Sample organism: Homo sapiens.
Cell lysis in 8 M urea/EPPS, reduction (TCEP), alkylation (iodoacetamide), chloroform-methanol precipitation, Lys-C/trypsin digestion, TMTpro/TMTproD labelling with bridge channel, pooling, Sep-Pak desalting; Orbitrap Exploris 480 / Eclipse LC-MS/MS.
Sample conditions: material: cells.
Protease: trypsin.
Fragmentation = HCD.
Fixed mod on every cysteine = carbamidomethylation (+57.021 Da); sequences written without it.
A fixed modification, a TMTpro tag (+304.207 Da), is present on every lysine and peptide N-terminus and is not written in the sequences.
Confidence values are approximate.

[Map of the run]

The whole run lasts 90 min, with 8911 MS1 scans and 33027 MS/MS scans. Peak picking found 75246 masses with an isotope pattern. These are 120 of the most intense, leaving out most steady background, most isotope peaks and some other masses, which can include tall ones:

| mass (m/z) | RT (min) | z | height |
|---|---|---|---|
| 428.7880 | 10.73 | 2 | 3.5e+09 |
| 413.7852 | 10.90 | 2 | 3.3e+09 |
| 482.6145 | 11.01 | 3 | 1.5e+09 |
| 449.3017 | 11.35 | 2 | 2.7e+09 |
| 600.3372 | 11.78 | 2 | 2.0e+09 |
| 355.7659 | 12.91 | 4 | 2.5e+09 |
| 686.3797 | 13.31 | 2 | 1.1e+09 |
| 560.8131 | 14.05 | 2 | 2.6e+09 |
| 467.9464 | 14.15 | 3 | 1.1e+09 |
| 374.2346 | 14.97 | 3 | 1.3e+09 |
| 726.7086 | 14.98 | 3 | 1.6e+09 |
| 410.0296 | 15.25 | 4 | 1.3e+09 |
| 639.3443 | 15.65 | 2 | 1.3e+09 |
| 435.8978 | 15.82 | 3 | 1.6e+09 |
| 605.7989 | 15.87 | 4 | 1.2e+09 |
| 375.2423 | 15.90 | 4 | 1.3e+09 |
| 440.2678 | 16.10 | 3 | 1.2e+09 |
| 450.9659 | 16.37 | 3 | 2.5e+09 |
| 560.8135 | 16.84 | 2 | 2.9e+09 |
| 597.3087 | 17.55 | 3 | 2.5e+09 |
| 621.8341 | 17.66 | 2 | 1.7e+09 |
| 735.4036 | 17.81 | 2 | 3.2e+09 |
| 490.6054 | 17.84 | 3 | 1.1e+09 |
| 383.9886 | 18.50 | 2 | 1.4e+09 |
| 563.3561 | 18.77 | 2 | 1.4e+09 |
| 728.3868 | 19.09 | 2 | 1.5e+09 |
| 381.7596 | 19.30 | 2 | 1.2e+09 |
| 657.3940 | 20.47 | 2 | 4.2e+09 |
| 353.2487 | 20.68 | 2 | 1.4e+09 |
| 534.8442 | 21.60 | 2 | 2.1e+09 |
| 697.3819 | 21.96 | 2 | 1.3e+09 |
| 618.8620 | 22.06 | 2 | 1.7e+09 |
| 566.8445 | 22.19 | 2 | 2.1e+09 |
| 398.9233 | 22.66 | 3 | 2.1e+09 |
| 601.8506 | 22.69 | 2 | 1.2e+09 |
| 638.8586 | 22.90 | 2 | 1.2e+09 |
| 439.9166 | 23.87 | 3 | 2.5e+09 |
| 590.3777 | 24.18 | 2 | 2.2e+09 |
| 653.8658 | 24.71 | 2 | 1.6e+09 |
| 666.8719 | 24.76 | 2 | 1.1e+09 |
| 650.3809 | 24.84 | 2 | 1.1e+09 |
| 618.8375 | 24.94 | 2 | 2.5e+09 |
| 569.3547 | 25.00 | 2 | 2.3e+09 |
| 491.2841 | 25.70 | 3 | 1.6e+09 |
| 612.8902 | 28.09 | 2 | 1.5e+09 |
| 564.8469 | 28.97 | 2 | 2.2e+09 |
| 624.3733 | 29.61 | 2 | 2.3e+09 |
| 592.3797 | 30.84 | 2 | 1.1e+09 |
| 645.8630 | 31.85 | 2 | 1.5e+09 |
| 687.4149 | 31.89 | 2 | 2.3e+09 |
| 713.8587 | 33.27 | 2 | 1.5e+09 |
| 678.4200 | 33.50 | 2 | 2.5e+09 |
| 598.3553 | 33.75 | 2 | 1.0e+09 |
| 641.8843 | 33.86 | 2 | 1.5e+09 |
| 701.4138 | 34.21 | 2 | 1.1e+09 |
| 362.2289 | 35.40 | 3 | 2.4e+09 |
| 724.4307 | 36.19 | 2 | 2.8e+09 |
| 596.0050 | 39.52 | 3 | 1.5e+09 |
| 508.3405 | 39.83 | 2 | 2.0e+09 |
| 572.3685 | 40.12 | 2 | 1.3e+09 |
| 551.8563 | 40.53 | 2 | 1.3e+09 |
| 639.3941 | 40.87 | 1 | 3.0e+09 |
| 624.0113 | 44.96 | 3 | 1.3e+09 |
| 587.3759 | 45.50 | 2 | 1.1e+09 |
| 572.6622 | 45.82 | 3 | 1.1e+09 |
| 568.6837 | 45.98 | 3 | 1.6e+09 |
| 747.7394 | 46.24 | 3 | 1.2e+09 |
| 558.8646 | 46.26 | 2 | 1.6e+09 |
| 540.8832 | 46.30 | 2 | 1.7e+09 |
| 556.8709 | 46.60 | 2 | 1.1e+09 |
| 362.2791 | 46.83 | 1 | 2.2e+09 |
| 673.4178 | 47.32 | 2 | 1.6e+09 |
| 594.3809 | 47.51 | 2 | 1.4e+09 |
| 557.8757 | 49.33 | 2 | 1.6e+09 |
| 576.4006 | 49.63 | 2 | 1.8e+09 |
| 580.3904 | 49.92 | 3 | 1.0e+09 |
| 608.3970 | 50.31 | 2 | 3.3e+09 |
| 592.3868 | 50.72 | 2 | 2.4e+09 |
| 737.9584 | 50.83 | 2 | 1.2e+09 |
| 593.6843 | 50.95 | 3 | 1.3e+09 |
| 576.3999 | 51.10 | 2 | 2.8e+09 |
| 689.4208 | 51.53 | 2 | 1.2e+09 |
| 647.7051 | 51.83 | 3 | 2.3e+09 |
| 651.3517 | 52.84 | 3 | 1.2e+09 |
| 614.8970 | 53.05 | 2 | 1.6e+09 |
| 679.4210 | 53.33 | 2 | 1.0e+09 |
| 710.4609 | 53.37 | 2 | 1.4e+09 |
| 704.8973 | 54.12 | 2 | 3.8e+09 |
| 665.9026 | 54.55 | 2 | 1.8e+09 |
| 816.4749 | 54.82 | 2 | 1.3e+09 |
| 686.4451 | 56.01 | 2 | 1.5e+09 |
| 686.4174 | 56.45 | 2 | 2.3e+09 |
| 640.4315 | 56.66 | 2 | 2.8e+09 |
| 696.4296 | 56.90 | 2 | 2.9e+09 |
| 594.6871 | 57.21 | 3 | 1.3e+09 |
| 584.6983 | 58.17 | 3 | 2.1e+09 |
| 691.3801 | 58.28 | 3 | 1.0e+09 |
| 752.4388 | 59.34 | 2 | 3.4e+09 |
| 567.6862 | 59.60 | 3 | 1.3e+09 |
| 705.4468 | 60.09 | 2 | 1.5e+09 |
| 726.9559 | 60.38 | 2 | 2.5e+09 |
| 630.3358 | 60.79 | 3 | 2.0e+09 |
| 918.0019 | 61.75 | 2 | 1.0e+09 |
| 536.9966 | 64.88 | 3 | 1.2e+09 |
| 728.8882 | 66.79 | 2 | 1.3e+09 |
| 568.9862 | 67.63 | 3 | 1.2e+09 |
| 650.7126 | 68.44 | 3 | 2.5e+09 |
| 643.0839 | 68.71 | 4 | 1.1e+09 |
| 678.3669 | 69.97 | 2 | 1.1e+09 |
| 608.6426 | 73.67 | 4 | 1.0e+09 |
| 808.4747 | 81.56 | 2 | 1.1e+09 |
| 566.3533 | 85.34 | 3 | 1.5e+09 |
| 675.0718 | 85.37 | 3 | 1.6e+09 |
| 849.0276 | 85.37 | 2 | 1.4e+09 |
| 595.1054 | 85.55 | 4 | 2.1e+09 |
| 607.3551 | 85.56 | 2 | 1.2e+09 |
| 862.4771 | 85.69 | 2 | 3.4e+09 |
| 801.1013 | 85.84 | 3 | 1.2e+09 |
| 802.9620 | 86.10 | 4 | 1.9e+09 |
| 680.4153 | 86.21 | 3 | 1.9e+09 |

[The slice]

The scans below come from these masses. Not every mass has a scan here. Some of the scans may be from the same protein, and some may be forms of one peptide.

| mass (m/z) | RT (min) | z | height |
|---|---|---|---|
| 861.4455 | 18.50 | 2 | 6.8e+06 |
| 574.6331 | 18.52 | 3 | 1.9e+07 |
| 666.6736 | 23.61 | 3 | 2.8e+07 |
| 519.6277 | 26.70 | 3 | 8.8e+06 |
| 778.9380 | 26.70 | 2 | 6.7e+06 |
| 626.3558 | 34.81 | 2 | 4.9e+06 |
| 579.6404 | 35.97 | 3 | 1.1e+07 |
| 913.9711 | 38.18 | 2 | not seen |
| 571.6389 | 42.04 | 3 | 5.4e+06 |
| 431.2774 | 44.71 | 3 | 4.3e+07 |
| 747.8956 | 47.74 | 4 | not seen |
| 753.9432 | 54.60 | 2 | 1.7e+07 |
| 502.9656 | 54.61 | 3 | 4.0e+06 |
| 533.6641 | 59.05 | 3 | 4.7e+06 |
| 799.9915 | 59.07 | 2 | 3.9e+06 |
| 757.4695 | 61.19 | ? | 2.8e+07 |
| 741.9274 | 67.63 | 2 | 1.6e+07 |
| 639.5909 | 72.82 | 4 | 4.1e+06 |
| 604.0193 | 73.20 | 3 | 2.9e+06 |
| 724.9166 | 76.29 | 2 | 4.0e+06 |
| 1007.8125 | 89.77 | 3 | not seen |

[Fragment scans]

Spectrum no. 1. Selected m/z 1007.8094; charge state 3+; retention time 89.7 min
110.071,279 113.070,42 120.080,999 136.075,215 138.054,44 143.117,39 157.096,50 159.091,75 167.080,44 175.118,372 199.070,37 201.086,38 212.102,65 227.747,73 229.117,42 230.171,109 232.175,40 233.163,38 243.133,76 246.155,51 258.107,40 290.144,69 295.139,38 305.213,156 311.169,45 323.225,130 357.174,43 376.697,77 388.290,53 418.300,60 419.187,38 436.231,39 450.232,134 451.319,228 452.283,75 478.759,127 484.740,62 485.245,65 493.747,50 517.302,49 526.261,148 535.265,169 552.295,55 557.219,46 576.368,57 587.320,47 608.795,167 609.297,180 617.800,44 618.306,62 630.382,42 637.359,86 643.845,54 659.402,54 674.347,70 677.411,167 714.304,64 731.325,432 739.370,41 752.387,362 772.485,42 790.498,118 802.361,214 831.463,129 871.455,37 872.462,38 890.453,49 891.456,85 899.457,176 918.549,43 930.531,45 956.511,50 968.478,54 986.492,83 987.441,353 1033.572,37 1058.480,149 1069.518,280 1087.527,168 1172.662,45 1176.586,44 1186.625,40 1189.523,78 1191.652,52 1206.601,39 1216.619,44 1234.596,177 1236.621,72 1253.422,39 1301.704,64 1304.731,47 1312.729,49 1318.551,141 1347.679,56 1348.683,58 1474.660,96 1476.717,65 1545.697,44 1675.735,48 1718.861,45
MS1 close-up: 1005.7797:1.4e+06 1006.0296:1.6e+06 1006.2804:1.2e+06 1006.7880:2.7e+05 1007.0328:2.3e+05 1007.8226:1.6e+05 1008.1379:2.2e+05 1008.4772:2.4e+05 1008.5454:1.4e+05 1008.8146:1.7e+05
Peak assignments: y(1)+ +R at 175.118, y(2)+ +D at 290.144, y(3)+ +E at 419.187, y(6)+ +PSQ at 731.325, y(7)+ +A at 802.361, y(9)+ +GQ at 987.441, y(10)+ +A at 1058.480, y(11)+ +M at 1189.523, y(12)+ +E at 1318.551, y(14)+ +GV at 1474.660, y(15)+ +A at 1545.697, b(1)+ +F at 452.283, b(3)+ +GQ at 637.359, b(4)+ +D at 752.387, b(5)+ +F at 899.457, b(6)+ +S at 986.492, b(7)+ +T at 1087.527, b(8)+ +F at 1234.596, b(9)+ +L at 1347.679, b(10)+ +E at 1476.717, y(6)-NH3+ at 714.304, b(6)-H2O+ at 968.478, b(7)-H2O+ at 1069.518, a(5)+ at 871.455, a(8)+ at 1206.601, internal GV at 157.096, internal EA at 201.086, internal VE at 229.117, internal LE at 243.133, internal QE at 258.107, internal EAGV at 357.174, internal PSQED at 557.219, F immonium at 120.080, cleaved tag at 305.213, a(5)+ 13C at 872.462, b(9)+ 13C at 1348.683
Peptide: FGQDFSTFLEAGVEMAGQAPSQEDR
Confidence in the match: 0.99
From: Talin-1 (TLN1, Q9Y490)

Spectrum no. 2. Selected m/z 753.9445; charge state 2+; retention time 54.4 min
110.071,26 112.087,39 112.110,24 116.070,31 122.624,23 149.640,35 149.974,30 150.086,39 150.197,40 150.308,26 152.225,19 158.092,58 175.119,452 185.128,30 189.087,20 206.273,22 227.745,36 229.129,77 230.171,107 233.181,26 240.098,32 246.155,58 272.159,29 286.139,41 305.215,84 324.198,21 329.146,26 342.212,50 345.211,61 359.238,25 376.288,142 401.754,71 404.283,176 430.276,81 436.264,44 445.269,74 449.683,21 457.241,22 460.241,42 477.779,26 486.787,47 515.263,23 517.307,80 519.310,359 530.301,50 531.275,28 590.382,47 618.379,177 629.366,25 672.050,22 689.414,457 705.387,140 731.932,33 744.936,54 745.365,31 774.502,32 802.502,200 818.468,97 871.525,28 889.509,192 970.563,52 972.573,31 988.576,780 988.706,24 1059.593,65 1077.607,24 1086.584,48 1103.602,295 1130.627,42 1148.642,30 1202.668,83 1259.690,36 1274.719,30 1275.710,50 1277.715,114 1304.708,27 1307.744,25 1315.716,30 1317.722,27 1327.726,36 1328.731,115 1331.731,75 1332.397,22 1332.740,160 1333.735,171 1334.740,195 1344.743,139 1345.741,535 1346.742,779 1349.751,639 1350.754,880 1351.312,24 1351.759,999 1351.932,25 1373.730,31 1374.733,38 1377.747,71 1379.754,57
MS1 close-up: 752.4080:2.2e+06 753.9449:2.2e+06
Peak assignments: y(1)+ +R at 175.119, y(2)+ +A at 246.155, y(3)+ +L at 359.238, y(4)+ +A at 430.276, y(5)+ +S at 517.307, y(7)+ +ST at 705.387, y(8)+ +I at 818.468, y(9)+ +A at 889.509, y(10)+ +V at 988.576, y(11)+ +D at 1103.602, b(1)+ +V at 404.283, b(2)+ +D at 519.310, b(3)+ +V at 618.379, b(4)+ +A at 689.414, b(5)+ +I at 802.502, b(8)+ +STS at 1077.607, b(9)+ +A at 1148.642, y(1)-NH3+ at 158.092, y(2)-NH3+ at 229.129, y(3)-NH3+ at 342.212, y(10)-H2O+ at 970.563, y(11)-NH3+ at 1086.584, b(6)-H2O+ at 871.525, b(7)-H2O+ at 972.573, b(8)-H2O+ at 1059.593, b(9)-H2O+ at 1130.627, a(1)+ at 376.288, a(3)+ at 590.382, a(5)+ at 774.502, parent-H2O++ at 744.936, internal AIS at 272.159, internal DVA at 286.139, R-NH3 immonium at 112.087, cleaved tag at 305.215
Peptide: VDVAISTSALAR
Confidence in the match: 0.99
From: COMM domain-containing protein 5 (COMMD5, Q9GZQ3)

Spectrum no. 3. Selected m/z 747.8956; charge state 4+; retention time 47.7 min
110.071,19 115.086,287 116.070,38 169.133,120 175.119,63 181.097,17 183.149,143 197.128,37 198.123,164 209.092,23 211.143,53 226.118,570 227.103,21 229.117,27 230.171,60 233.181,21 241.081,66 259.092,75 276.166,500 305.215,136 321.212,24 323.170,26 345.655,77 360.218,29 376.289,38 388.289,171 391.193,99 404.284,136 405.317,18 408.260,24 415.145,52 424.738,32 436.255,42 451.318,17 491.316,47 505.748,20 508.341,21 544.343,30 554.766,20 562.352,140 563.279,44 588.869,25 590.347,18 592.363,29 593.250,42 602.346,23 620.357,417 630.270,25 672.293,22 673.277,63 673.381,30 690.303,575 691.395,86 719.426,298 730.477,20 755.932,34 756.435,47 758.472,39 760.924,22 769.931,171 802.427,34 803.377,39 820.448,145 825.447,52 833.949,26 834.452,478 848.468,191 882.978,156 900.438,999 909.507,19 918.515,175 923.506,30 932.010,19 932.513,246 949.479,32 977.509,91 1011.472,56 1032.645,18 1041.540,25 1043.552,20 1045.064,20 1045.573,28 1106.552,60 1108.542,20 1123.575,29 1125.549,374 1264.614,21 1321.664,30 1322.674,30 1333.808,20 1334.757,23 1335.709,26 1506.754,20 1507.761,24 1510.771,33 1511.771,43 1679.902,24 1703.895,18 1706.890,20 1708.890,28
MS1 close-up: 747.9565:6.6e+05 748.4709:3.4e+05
Peak assignments: y(1)+ +R at 175.119, y(2)+ +T at 276.166, y(3)+ +D at 391.193, y(5)+ +SD at 593.250, y(6)+ +P at 690.303, y(6)++ at 345.655, y(8)+ +PL at 900.438, y(10)+ +PQ at 1125.549, y(10)++ at 563.279, y(12)+ +PV at 1321.664, b(1)+ +V at 404.284, b(2)+ +S at 491.316, b(3)+ +E at 620.357, b(4)+ +V at 719.426, b(5)+ +E at 848.468, b(6)+ +E at 977.509, b(7)+ +E at 1106.552, b(8)++ +K at 769.931, b(9)++ +E at 834.452, b(10)++ +P at 882.978, b(11)++ +V at 932.513, b(13)++ +PQ at 1045.064, y(6)-H2O+ at 672.293, y(6)-NH3+ at 673.277, y(9)-NH3+ at 1011.472, y(9)-H2O++ at 505.748, y(10)-NH3++ at 554.766, b(3)-H2O+ at 602.346, b(8)-H2O++ at 760.924, b(9)-H2O++ at 825.447, b(11)-H2O++ at 923.506, a(1)+ at 376.289, a(3)+ at 592.363, internal PV-CO at 169.133, internal PL-CO at 183.149, internal PV at 197.128, internal PQ-CO at 198.123, internal EP-H2O at 209.092, internal PL at 211.143, internal PQ at 226.118, internal EP at 227.103, internal EV at 229.117, internal EE-H2O at 241.081, internal EE at 259.092, internal PQP at 323.170, internal PSDD at 415.145, internal PQPL at 436.255, internal EK-H2O at 544.343, internal EK at 562.352, internal EEK-H2O at 673.381, internal EEK at 691.395, internal KEPV at 758.472, cleaved tag at 305.215, b(13)++ 13C at 1045.573, y(12)+ 13C at 1322.674
Peptide: VSEVEEEKEPVPQPLPSDDTR
Confidence in the match: 0.99
From: U4/U6.U5 tri-snRNP-associated protein 1 (SART1, O43290)

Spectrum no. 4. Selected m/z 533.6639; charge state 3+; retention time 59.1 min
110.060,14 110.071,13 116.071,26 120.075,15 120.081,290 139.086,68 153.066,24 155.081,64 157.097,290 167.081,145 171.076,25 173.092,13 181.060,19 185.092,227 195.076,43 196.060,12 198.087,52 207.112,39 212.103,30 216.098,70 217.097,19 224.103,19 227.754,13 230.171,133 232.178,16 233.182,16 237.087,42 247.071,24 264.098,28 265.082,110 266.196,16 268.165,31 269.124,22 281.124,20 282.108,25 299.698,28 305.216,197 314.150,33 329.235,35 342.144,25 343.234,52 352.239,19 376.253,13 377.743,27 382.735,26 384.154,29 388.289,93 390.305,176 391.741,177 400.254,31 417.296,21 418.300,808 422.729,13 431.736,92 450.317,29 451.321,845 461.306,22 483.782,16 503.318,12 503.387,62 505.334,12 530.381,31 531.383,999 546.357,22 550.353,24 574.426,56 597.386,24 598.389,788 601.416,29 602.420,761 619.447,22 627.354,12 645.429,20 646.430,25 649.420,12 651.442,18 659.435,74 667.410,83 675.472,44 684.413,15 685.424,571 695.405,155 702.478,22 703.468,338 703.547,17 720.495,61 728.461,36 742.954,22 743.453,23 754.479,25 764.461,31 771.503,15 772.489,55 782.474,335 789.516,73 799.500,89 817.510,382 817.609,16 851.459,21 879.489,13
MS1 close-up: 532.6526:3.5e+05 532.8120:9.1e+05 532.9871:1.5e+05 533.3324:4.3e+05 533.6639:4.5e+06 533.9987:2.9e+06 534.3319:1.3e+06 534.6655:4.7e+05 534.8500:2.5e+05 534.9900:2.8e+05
Peak assignments: y(1)+ +K at 451.321, y(2)+ +F at 598.389, y(2)++ at 299.698, y(3)+ +S at 685.424, y(4)+ +P at 782.474, y(4)++ at 391.741, b(1)+ +L at 418.300, b(2)+ +L at 531.383, b(3)+ +A at 602.420, b(4)+ +T at 703.468, b(5)+ +N at 817.510, y(3)-H2O+ at 667.410, y(4)-H2O+ at 764.461, y(4)-H2O++ at 382.735, y(5)-NH3+ at 879.489, b(5)-H2O+ at 799.500, a(1)+ at 390.305, a(2)+ at 503.387, a(3)+ at 574.426, a(4)+ at 675.472, a(5)+ at 789.516, internal AT-H2O at 155.081, internal PS-CO at 157.097, internal PS-H2O at 167.081, internal AT at 173.092, internal PS at 185.092, internal TN-H2O at 198.087, internal NP at 212.103, internal TN at 216.098, F immonium at 120.081, cleaved tag at 305.216
Peptide: LLATNPSFK
Confidence in the match: 0.99
From: Rho guanine nucleotide exchange factor 26 (ARHGEF26, Q96DR7)

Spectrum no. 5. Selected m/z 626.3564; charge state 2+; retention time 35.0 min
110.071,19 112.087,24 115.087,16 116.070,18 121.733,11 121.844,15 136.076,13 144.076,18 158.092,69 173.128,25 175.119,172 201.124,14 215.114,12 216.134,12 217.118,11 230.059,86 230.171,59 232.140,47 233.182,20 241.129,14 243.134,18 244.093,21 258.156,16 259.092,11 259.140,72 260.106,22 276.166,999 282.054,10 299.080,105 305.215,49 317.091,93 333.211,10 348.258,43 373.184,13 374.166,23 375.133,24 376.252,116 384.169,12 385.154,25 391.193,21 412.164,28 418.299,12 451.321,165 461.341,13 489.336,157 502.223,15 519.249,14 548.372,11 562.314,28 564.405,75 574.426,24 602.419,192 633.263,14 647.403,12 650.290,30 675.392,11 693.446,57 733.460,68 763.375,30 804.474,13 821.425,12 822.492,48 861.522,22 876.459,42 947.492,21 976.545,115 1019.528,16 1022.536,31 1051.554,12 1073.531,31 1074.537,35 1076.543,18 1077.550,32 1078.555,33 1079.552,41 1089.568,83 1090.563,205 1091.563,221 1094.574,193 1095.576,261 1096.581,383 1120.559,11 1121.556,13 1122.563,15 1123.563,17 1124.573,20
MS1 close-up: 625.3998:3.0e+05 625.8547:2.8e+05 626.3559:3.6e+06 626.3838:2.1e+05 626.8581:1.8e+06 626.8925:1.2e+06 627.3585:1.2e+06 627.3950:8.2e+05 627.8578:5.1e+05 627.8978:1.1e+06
Peak assignments: y(1)+ +R at 175.119, y(2)+ +T at 276.166, y(3)+ +D at 391.193, y(4)+ +Q at 519.249, y(5)+ +M at 650.290, y(6)+ +L at 763.375, y(7)+ +L at 876.459, b(1)+ +A at 376.252, b(2)+ +L at 489.336, b(3)+ +L at 602.419, b(4)+ +M at 733.460, b(5)+ +Q at 861.522, b(6)+ +D at 976.545, y(1)-NH3+ at 158.092, y(2)-H2O+ at 258.156, y(2)-NH3+ at 259.140, y(3)-H2O+ at 373.184, y(3)-NH3+ at 374.166, y(4)-NH3+ at 502.223, y(5)-NH3+ at 633.263, a(1)+ at 348.258, a(2)+ at 461.341, a(3)+ at 574.426, internal QD at 244.093, internal MQ at 260.106, internal MQD at 375.133, R-NH3 immonium at 112.087, cleaved tag at 305.215
Peptide: ALLMQDTR
Confidence in the match: 0.99
From: Bifunctional 3'-phosphoadenosine 5'-phosphosulfate synthase 2 (PAPSS2, O95340)

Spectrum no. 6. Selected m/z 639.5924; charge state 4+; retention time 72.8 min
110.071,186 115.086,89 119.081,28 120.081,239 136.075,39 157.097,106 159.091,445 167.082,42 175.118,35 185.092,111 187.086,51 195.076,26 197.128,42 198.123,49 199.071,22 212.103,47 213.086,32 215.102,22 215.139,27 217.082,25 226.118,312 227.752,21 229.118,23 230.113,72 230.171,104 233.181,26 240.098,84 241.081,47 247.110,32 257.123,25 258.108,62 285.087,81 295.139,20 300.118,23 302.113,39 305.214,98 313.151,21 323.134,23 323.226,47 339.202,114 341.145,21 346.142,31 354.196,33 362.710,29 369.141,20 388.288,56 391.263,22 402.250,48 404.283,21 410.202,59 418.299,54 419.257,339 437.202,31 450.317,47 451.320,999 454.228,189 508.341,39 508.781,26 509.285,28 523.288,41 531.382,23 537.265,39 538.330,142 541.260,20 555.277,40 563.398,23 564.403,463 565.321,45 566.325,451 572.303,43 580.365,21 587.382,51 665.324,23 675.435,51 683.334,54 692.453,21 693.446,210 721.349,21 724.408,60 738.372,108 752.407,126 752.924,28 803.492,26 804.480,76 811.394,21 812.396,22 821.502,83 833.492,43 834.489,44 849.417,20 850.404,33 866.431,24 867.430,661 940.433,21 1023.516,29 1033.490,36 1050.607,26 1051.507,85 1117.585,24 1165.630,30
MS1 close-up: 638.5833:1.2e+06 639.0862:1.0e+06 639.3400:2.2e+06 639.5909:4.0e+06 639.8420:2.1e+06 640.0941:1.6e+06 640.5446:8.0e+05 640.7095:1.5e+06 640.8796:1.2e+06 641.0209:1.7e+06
Peak assignments: y(1)+ +K at 451.320, y(2)+ +I at 564.403, y(3)+ +E at 693.446, y(4)+ +Q at 821.502, y(6)+ +TQ at 1050.607, y(7)+ +D at 1165.630, b(1)+ +N at 419.257, b(2)+ +F at 566.325, b(3)+ +W at 752.407, b(4)+ +D at 867.430, b(6)+ +PS at 1051.507, y(3)-H2O+ at 675.435, y(4)-H2O+ at 803.492, y(4)-NH3+ at 804.480, y(4)-H2O++ at 402.250, b(4)-H2O+ at 849.417, b(4)-NH3+ at 850.404, a(1)+ at 391.263, a(2)+ at 538.330, a(3)+ at 724.408, a(6)+ at 1023.516, internal PS-CO at 157.097, internal PS-H2O at 167.082, internal PS at 185.092, internal PQ-CO at 198.123, internal DT-H2O at 199.071, internal TQ-H2O at 212.103, internal DP at 213.086, internal DT at 217.082, internal PQ at 226.118, internal LD at 229.118, internal TQ at 230.113, internal QE-H2O at 240.098, internal QQ at 257.123, internal QE at 258.108, internal SPQ-H2O at 295.139, internal DPS at 300.118, internal WD at 302.113, internal SPQ at 313.151, internal PQL at 339.202, internal PSPQ at 410.202, internal PQLD at 454.228, internal PSPQL at 523.288, internal PQLDT at 555.277, internal PQLDTQ at 683.334, F immonium at 120.081, W immonium at 159.091, cleaved tag at 305.214
Peptide: NFWDPSPQLDTQQEIK isolated at M+1
Confidence in the match: 0.99
From: WD repeat-containing protein 41 (WDR41, Q9HAD4)

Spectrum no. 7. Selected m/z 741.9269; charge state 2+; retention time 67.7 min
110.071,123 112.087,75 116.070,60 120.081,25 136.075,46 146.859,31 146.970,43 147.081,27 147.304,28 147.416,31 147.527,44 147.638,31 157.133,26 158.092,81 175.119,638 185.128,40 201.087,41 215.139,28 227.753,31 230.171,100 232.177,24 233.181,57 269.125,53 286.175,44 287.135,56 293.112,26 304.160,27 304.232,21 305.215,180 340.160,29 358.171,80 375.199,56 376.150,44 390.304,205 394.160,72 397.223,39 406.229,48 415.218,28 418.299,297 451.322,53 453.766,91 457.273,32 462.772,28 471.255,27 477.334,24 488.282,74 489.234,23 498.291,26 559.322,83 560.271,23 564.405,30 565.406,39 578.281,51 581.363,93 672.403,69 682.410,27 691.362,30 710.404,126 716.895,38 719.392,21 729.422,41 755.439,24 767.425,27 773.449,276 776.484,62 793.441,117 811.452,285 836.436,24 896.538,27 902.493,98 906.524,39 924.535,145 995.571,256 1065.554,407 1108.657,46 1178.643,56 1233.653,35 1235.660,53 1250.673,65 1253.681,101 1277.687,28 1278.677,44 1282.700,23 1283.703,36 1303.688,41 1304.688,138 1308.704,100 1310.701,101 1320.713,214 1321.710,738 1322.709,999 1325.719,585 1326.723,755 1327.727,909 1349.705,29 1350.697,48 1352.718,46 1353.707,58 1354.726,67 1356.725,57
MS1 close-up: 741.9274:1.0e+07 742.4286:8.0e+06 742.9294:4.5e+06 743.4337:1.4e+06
Peak assignments: y(1)+ +R at 175.119, y(2)+ +E at 304.160, y(3)+ +A at 375.199, y(4)+ +L at 488.282, y(5)+ +A at 559.322, y(6)+ +L at 672.403, y(7)+ +T at 773.449, y(8)+ +E at 902.493, y(9)+ +Y at 1065.554, b(1)+ +I at 418.299, b(2)+ +Y at 581.363, b(3)+ +E at 710.404, b(4)+ +T at 811.452, b(5)+ +L at 924.535, b(6)+ +A at 995.571, b(7)+ +L at 1108.657, y(1)-NH3+ at 158.092, y(2)-NH3+ at 287.135, y(3)-NH3+ at 358.171, y(4)-NH3+ at 471.255, y(7)-H2O+ at 755.439, b(4)-H2O+ at 793.441, b(5)-H2O+ at 906.524, a(1)+ at 390.304, a(3)+ at 682.410, a(5)+ at 896.538, internal TLA at 286.175, internal YET-H2O at 376.150, internal YET at 394.160, internal ETLA at 415.218, R-NH3 immonium at 112.087, Y immonium at 136.075, cleaved tag at 305.215
Peptide: IYETLALAER
Confidence in the match: 0.99
From: Lariat debranching enzyme (DBR1, Q9UK59)

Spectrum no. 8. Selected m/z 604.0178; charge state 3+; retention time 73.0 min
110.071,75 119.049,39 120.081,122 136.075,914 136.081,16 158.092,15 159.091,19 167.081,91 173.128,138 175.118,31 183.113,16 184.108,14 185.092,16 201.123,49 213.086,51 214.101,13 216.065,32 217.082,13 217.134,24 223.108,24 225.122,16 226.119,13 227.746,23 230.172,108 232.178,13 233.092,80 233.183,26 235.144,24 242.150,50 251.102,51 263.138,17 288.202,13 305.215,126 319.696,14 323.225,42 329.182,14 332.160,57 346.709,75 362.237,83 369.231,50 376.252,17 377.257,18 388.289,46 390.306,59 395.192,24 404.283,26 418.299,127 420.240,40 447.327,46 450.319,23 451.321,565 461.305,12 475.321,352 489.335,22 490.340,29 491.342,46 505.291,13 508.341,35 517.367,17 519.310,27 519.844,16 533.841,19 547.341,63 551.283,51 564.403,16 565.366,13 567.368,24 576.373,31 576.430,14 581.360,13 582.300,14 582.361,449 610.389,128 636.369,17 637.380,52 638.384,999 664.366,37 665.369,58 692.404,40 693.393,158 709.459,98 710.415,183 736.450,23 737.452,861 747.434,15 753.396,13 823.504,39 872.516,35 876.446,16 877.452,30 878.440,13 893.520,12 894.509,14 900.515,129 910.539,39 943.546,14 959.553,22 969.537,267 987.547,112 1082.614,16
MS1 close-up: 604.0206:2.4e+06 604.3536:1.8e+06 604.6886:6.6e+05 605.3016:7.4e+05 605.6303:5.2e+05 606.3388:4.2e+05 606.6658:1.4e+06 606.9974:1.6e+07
Peak assignments: y(1)+ +K at 451.321, y(2)+ +M at 582.361, y(3)+ +Q at 710.415, y(4)+ +L at 823.504, y(5)+ +S at 910.539, b(1)+ +G at 362.237, b(2)+ +L at 475.321, b(3)+ +Y at 638.384, b(4)+ +V at 737.452, b(5)+ +Y at 900.515, b(6)+ +S at 987.547, y(3)-H2O+ at 692.404, y(3)-NH3+ at 693.393, b(6)-H2O+ at 969.537, b(7)-H2O+ at 1082.614, a(2)+ at 447.327, a(3)+ at 610.389, a(4)+ at 709.459, a(5)+ at 872.516, a(6)+ at 959.553, internal SL-CO at 173.128, internal SL-H2O at 183.113, internal SL at 201.123, internal YS-CO at 223.108, internal YS-H2O at 233.092, internal YV-CO at 235.144, internal LQ at 242.150, internal YS at 251.102, internal YV at 263.138, internal SLQ at 329.182, Y immonium at 136.075, cleaved tag at 305.215
Peptide: GLYVYSLQMK
Confidence in the match: 0.99
From: WD repeat-containing protein 41 (WDR41, Q9HAD4)

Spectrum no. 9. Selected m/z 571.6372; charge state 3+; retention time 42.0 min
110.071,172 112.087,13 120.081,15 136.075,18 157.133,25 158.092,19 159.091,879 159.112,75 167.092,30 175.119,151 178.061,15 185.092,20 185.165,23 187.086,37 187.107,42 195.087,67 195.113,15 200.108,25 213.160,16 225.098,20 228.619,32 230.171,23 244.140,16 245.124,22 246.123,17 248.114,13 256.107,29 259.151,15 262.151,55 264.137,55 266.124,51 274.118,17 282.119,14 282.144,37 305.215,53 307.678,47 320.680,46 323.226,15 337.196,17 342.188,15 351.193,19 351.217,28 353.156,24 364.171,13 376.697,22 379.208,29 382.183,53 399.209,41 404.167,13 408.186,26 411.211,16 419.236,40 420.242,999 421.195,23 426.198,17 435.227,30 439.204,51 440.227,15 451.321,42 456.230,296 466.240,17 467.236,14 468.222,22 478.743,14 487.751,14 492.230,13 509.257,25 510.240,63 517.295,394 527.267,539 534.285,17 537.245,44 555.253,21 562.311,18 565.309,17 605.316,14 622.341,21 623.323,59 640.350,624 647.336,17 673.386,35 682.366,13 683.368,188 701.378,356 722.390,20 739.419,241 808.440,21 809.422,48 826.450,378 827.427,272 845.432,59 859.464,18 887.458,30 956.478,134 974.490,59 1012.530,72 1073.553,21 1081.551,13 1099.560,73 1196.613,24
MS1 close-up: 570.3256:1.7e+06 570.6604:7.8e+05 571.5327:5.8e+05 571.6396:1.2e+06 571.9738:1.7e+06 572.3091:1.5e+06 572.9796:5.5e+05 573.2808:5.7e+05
Peak assignments: y(1)+ +R at 175.119, y(2)+ +S at 262.151, y(3)+ +H at 399.209, y(3)++ at 200.108, y(4)+ +G at 456.230, y(4)++ at 228.619, y(5)+ +A at 527.267, y(5)++ at 264.137, y(6)+ +L at 640.350, y(6)++ at 320.680, y(7)+ +V at 739.419, y(8)+ +S at 826.450, y(9)+ +W at 1012.530, y(10)+ +S at 1099.560, y(11)+ +P at 1196.613, y(12)++ +P at 647.336, b(1)+ +D at 420.242, b(2)+ +P at 517.295, b(4)+ +PS at 701.378, b(5)+ +W at 887.458, b(6)+ +S at 974.490, b(7)+ +V at 1073.553, y(1)-NH3+ at 158.092, y(2)-H2O+ at 244.140, y(2)-NH3+ at 245.124, y(3)-NH3+ at 382.183, y(4)-NH3+ at 439.204, y(5)-H2O+ at 509.257, y(5)-NH3+ at 510.240, y(6)-H2O+ at 622.341, y(6)-NH3+ at 623.323, y(7)-NH3+ at 722.390, y(8)-H2O+ at 808.440, y(8)-NH3+ at 809.422, y(10)-H2O+ at 1081.551, b(4)-H2O+ at 683.368, b(6)-H2O+ at 956.478, a(4)+ at 673.386, a(5)+ at 859.464, internal SV-CO at 159.112, internal GH-CO at 167.092, internal PS at 185.092, internal VL-CO at 185.165, internal SV at 187.107, internal GH at 195.087, internal PP at 195.113, internal VL at 213.160, internal HS at 225.098, internal SW-CO at 246.123, internal SW-H2O at 256.107, internal AGH at 266.124, internal SW at 274.118, internal GHS at 282.119, internal PPS at 282.144, internal AGHS at 353.156, internal LAGH at 379.208, internal PPSW at 468.222, internal PPSWS at 555.253, H immonium at 110.071, R-NH3 immonium at 112.087, W immonium at 159.091, cleaved tag at 305.215
Peptide: DPPSWSVLAGHSR
Confidence in the match: 0.99
From: Talin-1 (TLN1, Q9Y490)

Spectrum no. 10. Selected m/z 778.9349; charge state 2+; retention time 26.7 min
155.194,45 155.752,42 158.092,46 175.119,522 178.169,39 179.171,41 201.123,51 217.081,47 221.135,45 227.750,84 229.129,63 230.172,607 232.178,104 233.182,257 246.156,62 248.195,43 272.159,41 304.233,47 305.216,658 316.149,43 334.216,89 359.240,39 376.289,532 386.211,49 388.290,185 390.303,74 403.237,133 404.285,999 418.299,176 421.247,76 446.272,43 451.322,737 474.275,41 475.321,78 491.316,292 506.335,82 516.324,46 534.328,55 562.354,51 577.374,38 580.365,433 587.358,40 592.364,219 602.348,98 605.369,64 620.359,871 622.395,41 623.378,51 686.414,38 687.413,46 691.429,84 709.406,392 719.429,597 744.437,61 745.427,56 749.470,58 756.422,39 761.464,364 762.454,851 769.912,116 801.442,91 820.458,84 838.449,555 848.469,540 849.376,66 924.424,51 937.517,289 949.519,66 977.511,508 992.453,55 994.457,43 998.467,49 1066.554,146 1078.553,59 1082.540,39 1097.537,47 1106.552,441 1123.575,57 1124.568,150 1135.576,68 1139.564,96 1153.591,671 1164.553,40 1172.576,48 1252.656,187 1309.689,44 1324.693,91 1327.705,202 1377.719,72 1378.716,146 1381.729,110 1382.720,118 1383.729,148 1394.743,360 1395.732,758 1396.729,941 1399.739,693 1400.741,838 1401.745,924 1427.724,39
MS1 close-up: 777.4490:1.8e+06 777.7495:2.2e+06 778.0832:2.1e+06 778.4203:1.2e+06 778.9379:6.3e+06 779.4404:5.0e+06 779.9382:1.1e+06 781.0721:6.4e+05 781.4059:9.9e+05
Relative to scan 3, the neutral mass is about 1431.70 Da lighter. Shared peaks include that scan's b(1)+, b(2)+, b(3)+, b(4)+, b(5)+, b(6)+ and b(7)+.
Peak assignments: y(1)+ +K at 451.322, y(2)+ +E at 580.365, y(3)+ +E at 709.406, y(4)+ +E at 838.449, y(5)+ +V at 937.517, y(6)+ +E at 1066.554, y(7)+ +S at 1153.591, b(1)+ +V at 404.285, b(2)+ +S at 491.316, b(3)+ +E at 620.359, b(4)+ +V at 719.429, b(5)+ +E at 848.469, b(6)+ +E at 977.511, b(7)+ +E at 1106.552, y(2)-H2O+ at 562.354, y(7)-H2O+ at 1135.576, b(3)-H2O+ at 602.348, a(1)+ at 376.289, a(3)+ at 592.364, a(4)+ at 691.429, a(6)+ at 949.519, a(7)+ at 1078.553, internal SEV at 316.149, cleaved tag at 305.216
Peptide: VSEVEEEK
Confidence in the match: 0.99
From: U4/U6.U5 tri-snRNP-associated protein 1 (SART1, O43290)

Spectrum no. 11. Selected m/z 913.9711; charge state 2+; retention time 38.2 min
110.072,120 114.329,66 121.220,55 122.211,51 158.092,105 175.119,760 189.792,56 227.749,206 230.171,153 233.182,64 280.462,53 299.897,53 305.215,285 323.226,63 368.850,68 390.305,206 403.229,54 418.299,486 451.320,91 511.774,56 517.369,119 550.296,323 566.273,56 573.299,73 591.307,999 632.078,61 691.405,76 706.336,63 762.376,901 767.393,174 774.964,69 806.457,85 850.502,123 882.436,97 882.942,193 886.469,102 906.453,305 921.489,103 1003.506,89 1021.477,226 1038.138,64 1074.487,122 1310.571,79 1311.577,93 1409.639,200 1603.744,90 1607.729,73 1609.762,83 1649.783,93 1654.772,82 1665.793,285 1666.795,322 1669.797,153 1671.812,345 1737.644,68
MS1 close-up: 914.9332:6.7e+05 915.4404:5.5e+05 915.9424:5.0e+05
Peak assignments: y(1)+ +R at 175.119, y(3)+ +ID at 403.229, y(5)+ +ST at 591.307, y(6)+ +D at 706.336, y(8)+ +TV at 906.453, y(9)+ +D at 1021.477, y(12)+ +SSD at 1310.571, y(13)+ +V at 1409.639, b(1)+ +I at 418.299, b(2)+ +V at 517.369, b(5)+ +SSD at 806.457, b(6)+ +D at 921.489, y(1)-NH3+ at 158.092, y(5)-H2O+ at 573.299, a(1)+ at 390.305, cleaved tag at 305.215, y(12)+ 13C at 1311.577
Peptide: IVSSDDTVDSTIDR
Confidence in the match: 0.99
From: Lariat debranching enzyme (DBR1, Q9UK59)

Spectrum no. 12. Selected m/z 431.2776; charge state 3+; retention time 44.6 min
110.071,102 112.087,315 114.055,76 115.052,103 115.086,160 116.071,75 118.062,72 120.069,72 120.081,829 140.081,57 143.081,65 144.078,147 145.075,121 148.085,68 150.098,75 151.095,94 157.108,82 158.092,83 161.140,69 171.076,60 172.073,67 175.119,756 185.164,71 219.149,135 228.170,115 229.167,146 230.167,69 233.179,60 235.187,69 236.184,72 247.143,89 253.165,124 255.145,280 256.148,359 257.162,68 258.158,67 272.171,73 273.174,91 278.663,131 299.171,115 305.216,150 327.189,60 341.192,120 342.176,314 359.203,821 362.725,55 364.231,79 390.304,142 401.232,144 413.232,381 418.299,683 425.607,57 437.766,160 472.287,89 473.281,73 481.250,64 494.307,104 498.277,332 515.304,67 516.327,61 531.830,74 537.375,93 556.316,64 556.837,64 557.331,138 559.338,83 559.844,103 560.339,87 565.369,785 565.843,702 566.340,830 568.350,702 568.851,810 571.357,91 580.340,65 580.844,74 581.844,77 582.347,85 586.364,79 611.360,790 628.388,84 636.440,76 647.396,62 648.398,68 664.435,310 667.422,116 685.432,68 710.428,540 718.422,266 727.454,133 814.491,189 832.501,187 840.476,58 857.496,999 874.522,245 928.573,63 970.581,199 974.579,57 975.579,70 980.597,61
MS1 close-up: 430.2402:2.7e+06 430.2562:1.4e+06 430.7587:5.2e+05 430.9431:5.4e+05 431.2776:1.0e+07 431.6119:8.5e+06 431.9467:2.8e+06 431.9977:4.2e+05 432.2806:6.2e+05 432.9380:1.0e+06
Peak assignments: y(1)+ +R at 175.119, y(3)+ +PS at 359.203, y(4)+ +R at 515.304, y(4)++ at 258.158, y(5)+ +I at 628.388, y(6)+ +V at 727.454, y(6)++ at 364.231, y(7)+ +F at 874.522, y(7)++ at 437.766, b(1)+ +L at 418.299, b(2)+ +F at 565.369, b(3)+ +V at 664.435, y(1)-H2O+ at 157.108, y(1)-NH3+ at 158.092, y(3)-H2O+ at 341.192, y(3)-NH3+ at 342.176, y(4)-NH3+ at 498.277, y(5)-NH3+ at 611.360, y(6)-NH3+ at 710.428, y(7)-NH3+ at 857.496, a(1)+ at 390.304, a(2)+ at 537.375, a(3)+ at 636.440, internal FV-CO at 219.149, internal FV at 247.143, internal FVIR at 516.327, R-NH3 immonium at 112.087, F immonium at 120.081, cleaved tag at 305.216
Peptide: LFVIRPSR
Confidence in the match: 0.99
From: NADH dehydrogenase [ubiquinone] 1 beta subcomplex subunit 5, mitochondrial (NDUFB5, O43674)

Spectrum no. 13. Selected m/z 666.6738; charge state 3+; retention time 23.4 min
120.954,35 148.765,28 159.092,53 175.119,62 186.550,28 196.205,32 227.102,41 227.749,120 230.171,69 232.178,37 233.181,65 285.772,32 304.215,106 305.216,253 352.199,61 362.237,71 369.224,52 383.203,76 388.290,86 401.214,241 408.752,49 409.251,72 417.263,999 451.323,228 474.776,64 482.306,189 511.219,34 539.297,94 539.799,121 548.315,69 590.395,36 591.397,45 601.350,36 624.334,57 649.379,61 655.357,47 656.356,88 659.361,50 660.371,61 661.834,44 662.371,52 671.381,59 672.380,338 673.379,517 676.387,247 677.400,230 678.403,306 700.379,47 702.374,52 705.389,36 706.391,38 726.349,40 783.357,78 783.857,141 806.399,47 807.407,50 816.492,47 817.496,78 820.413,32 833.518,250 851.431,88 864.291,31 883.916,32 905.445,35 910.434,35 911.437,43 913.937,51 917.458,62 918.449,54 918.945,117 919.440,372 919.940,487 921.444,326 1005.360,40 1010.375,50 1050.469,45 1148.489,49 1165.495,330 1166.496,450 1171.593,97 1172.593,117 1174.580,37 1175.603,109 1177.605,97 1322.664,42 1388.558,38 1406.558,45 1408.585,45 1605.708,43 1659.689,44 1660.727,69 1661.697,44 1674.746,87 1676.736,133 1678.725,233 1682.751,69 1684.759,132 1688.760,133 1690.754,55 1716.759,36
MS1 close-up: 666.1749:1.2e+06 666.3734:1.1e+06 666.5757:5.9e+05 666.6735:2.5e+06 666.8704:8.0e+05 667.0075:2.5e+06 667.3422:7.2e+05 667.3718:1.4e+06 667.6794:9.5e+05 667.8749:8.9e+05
Peak assignments: y(1)+ +K at 451.323, y(2)++ +R at 304.215, y(4)+ +PE at 833.518, y(4)++ at 417.263, y(5)++ +D at 474.776, y(6)++ +E at 539.297, b(1)+ +G at 362.237, b(2)+ +W at 548.315, b(4)+ +EE at 806.399, b(6)+ +DE at 1050.469, b(7)+ +D at 1165.495, y(2)-NH3+ at 590.395, y(4)-NH3+ at 816.492, y(4)-NH3++ at 408.752, y(7)-NH3+ at 1175.603, internal PER at 383.203, W immonium at 159.092, cleaved tag at 305.216, y(6)++ 13C at 539.799, b(7)+ 13C at 1166.496
Peptide: GWEEDEDPERK
Confidence in the match: 0.99
From: U4/U6.U5 tri-snRNP-associated protein 1 (SART1, O43290)

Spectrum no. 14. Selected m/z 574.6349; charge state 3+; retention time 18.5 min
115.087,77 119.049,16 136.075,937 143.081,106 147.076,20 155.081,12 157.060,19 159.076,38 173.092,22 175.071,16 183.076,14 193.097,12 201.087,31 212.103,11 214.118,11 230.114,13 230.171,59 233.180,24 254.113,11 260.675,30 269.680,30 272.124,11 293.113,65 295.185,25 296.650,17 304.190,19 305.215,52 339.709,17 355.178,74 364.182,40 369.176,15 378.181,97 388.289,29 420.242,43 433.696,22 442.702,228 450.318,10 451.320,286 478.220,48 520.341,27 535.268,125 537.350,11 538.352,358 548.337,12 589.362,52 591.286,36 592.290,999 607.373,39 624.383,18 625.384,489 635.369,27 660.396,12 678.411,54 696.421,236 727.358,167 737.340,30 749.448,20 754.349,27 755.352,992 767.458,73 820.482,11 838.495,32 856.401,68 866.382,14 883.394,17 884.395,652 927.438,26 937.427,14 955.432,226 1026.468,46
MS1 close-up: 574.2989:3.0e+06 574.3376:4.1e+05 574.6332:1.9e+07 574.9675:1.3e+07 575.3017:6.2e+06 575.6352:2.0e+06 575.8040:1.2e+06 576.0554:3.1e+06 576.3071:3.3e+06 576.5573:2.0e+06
Peak assignments: y(1)+ +K at 451.320, y(2)+ +S at 538.352, y(2)++ at 269.680, y(3)+ +S at 625.384, y(4)+ +A at 696.421, y(5)+ +A at 767.458, y(6)+ +A at 838.495, b(1)+ +D at 420.242, b(2)+ +D at 535.268, b(3)+ +G at 592.290, b(4)+ +Y at 755.352, b(5)+ +E at 884.395, b(6)+ +A at 955.432, b(7)+ +A at 1026.468, y(2)-H2O+ at 520.341, y(2)-H2O++ at 260.675, y(3)-H2O+ at 607.373, y(3)-H2O++ at 304.190, y(4)-H2O+ at 678.411, y(4)-H2O++ at 339.709, y(5)-H2O+ at 749.448, y(6)-H2O+ at 820.482, b(4)-H2O+ at 737.340, b(5)-H2O+ at 866.382, b(6)-H2O+ at 937.427, a(4)+ at 727.358, a(5)+ at 856.401, a(6)+ at 927.438, internal AA-CO at 115.087, internal AA at 143.081, internal SS-CO at 147.076, internal SS-H2O at 157.060, internal AS at 159.076, internal EA-CO at 173.092, internal SS at 175.071, internal EA-H2O at 183.076, internal EA at 201.087, internal AAS-H2O at 212.103, internal AAA at 214.118, internal AAS at 230.114, internal EAA-H2O at 254.113, internal EAA at 272.124, internal YE at 293.113, Y immonium at 136.075, cleaved tag at 305.215
Peptide: DDGYEAAASSK
Confidence in the match: 0.99
From: U4/U6.U5 tri-snRNP-associated protein 1 (SART1, O43290)

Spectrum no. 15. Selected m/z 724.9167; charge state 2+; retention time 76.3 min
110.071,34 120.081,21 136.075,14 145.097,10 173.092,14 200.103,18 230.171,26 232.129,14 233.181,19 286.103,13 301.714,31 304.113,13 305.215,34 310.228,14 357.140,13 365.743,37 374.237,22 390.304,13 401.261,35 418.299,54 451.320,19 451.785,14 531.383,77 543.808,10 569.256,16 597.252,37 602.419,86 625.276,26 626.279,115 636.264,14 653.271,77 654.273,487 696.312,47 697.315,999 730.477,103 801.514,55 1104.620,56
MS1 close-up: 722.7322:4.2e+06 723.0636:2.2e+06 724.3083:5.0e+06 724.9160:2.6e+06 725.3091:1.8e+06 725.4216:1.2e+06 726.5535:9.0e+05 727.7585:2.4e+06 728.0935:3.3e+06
Peak assignments: y(2)+ +VN at 232.129, b(1)+ +I at 418.299, b(2)+ +L at 531.383, b(3)+ +A at 602.419, b(4)+ +Q at 730.477, b(5)+ +A at 801.514, b(8)+ +TSD at 1104.620, a(1)+ at 390.304, cleaved tag at 305.215
Peptide: ILAQATSDLVN
Confidence in the match: 0.99
From: Talin-1 (TLN1, Q9Y490)

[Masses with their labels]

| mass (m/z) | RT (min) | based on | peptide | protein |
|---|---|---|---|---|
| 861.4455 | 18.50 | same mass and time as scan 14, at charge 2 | DDGYEAAASSK | SART1 |
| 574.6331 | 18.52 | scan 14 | DDGYEAAASSK | SART1 |
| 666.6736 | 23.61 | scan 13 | GWEEDEDPERK | SART1 |
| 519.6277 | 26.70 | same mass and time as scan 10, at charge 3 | VSEVEEEK | SART1 |
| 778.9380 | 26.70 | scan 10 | VSEVEEEK | SART1 |
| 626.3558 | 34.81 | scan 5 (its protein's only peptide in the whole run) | ALLMQDTR | PAPSS2 (rests on one peptide) |
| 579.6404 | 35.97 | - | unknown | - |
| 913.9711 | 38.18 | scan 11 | IVSSDDTVDSTIDR | DBR1 |
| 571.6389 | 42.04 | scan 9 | DPPSWSVLAGHSR | TLN1 |
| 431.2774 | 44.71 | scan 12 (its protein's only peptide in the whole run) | LFVIRPSR | NDUFB5 (rests on one peptide) |
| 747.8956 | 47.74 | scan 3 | VSEVEEEKEPVPQPLPSDDTR | SART1 |
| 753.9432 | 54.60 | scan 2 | VDVAISTSALAR | COMMD5 |
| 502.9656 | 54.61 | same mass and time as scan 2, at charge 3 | VDVAISTSALAR | COMMD5 |
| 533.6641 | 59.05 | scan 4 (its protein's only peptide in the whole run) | LLATNPSFK | ARHGEF26 (rests on one peptide) |
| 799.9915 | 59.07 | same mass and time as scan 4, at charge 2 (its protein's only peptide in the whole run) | LLATNPSFK | ARHGEF26 (rests on one peptide) |
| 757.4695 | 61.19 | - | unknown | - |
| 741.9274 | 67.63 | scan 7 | IYETLALAER | DBR1 |
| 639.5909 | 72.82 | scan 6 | NFWDPSPQLDTQQEIK isolated at M+1 | WDR41 |
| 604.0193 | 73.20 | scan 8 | GLYVYSLQMK | WDR41 |
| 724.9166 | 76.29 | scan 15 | ILAQATSDLVN | TLN1 |
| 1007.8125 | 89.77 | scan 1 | FGQDFSTFLEAGVEMAGQAPSQEDR | TLN1 |

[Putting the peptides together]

- Scans 1, 9 and 15: 3 peptides of Talin-1 (TLN1, Q9Y490). These scans cover residues 828-838, 1274-1298 and 1626-1638 of its 2541 residues.
- Scans 3, 10, 13 and 14: 4 peptides of U4/U6.U5 tri-snRNP-associated protein 1 (SART1, O43290). These scans cover residues 99-109, 447-467 and 538-548 of its 800 residues.
- Scans 6 and 8: 2 peptides of WD repeat-containing protein 41 (WDR41, Q9HAD4). These scans cover residues 261-276 and 303-312 of its 459 residues.
- Scans 7 and 11: 2 peptides of Lariat debranching enzyme (DBR1, Q9UK59). These scans cover residues 16-25 and 476-489 of its 544 residues.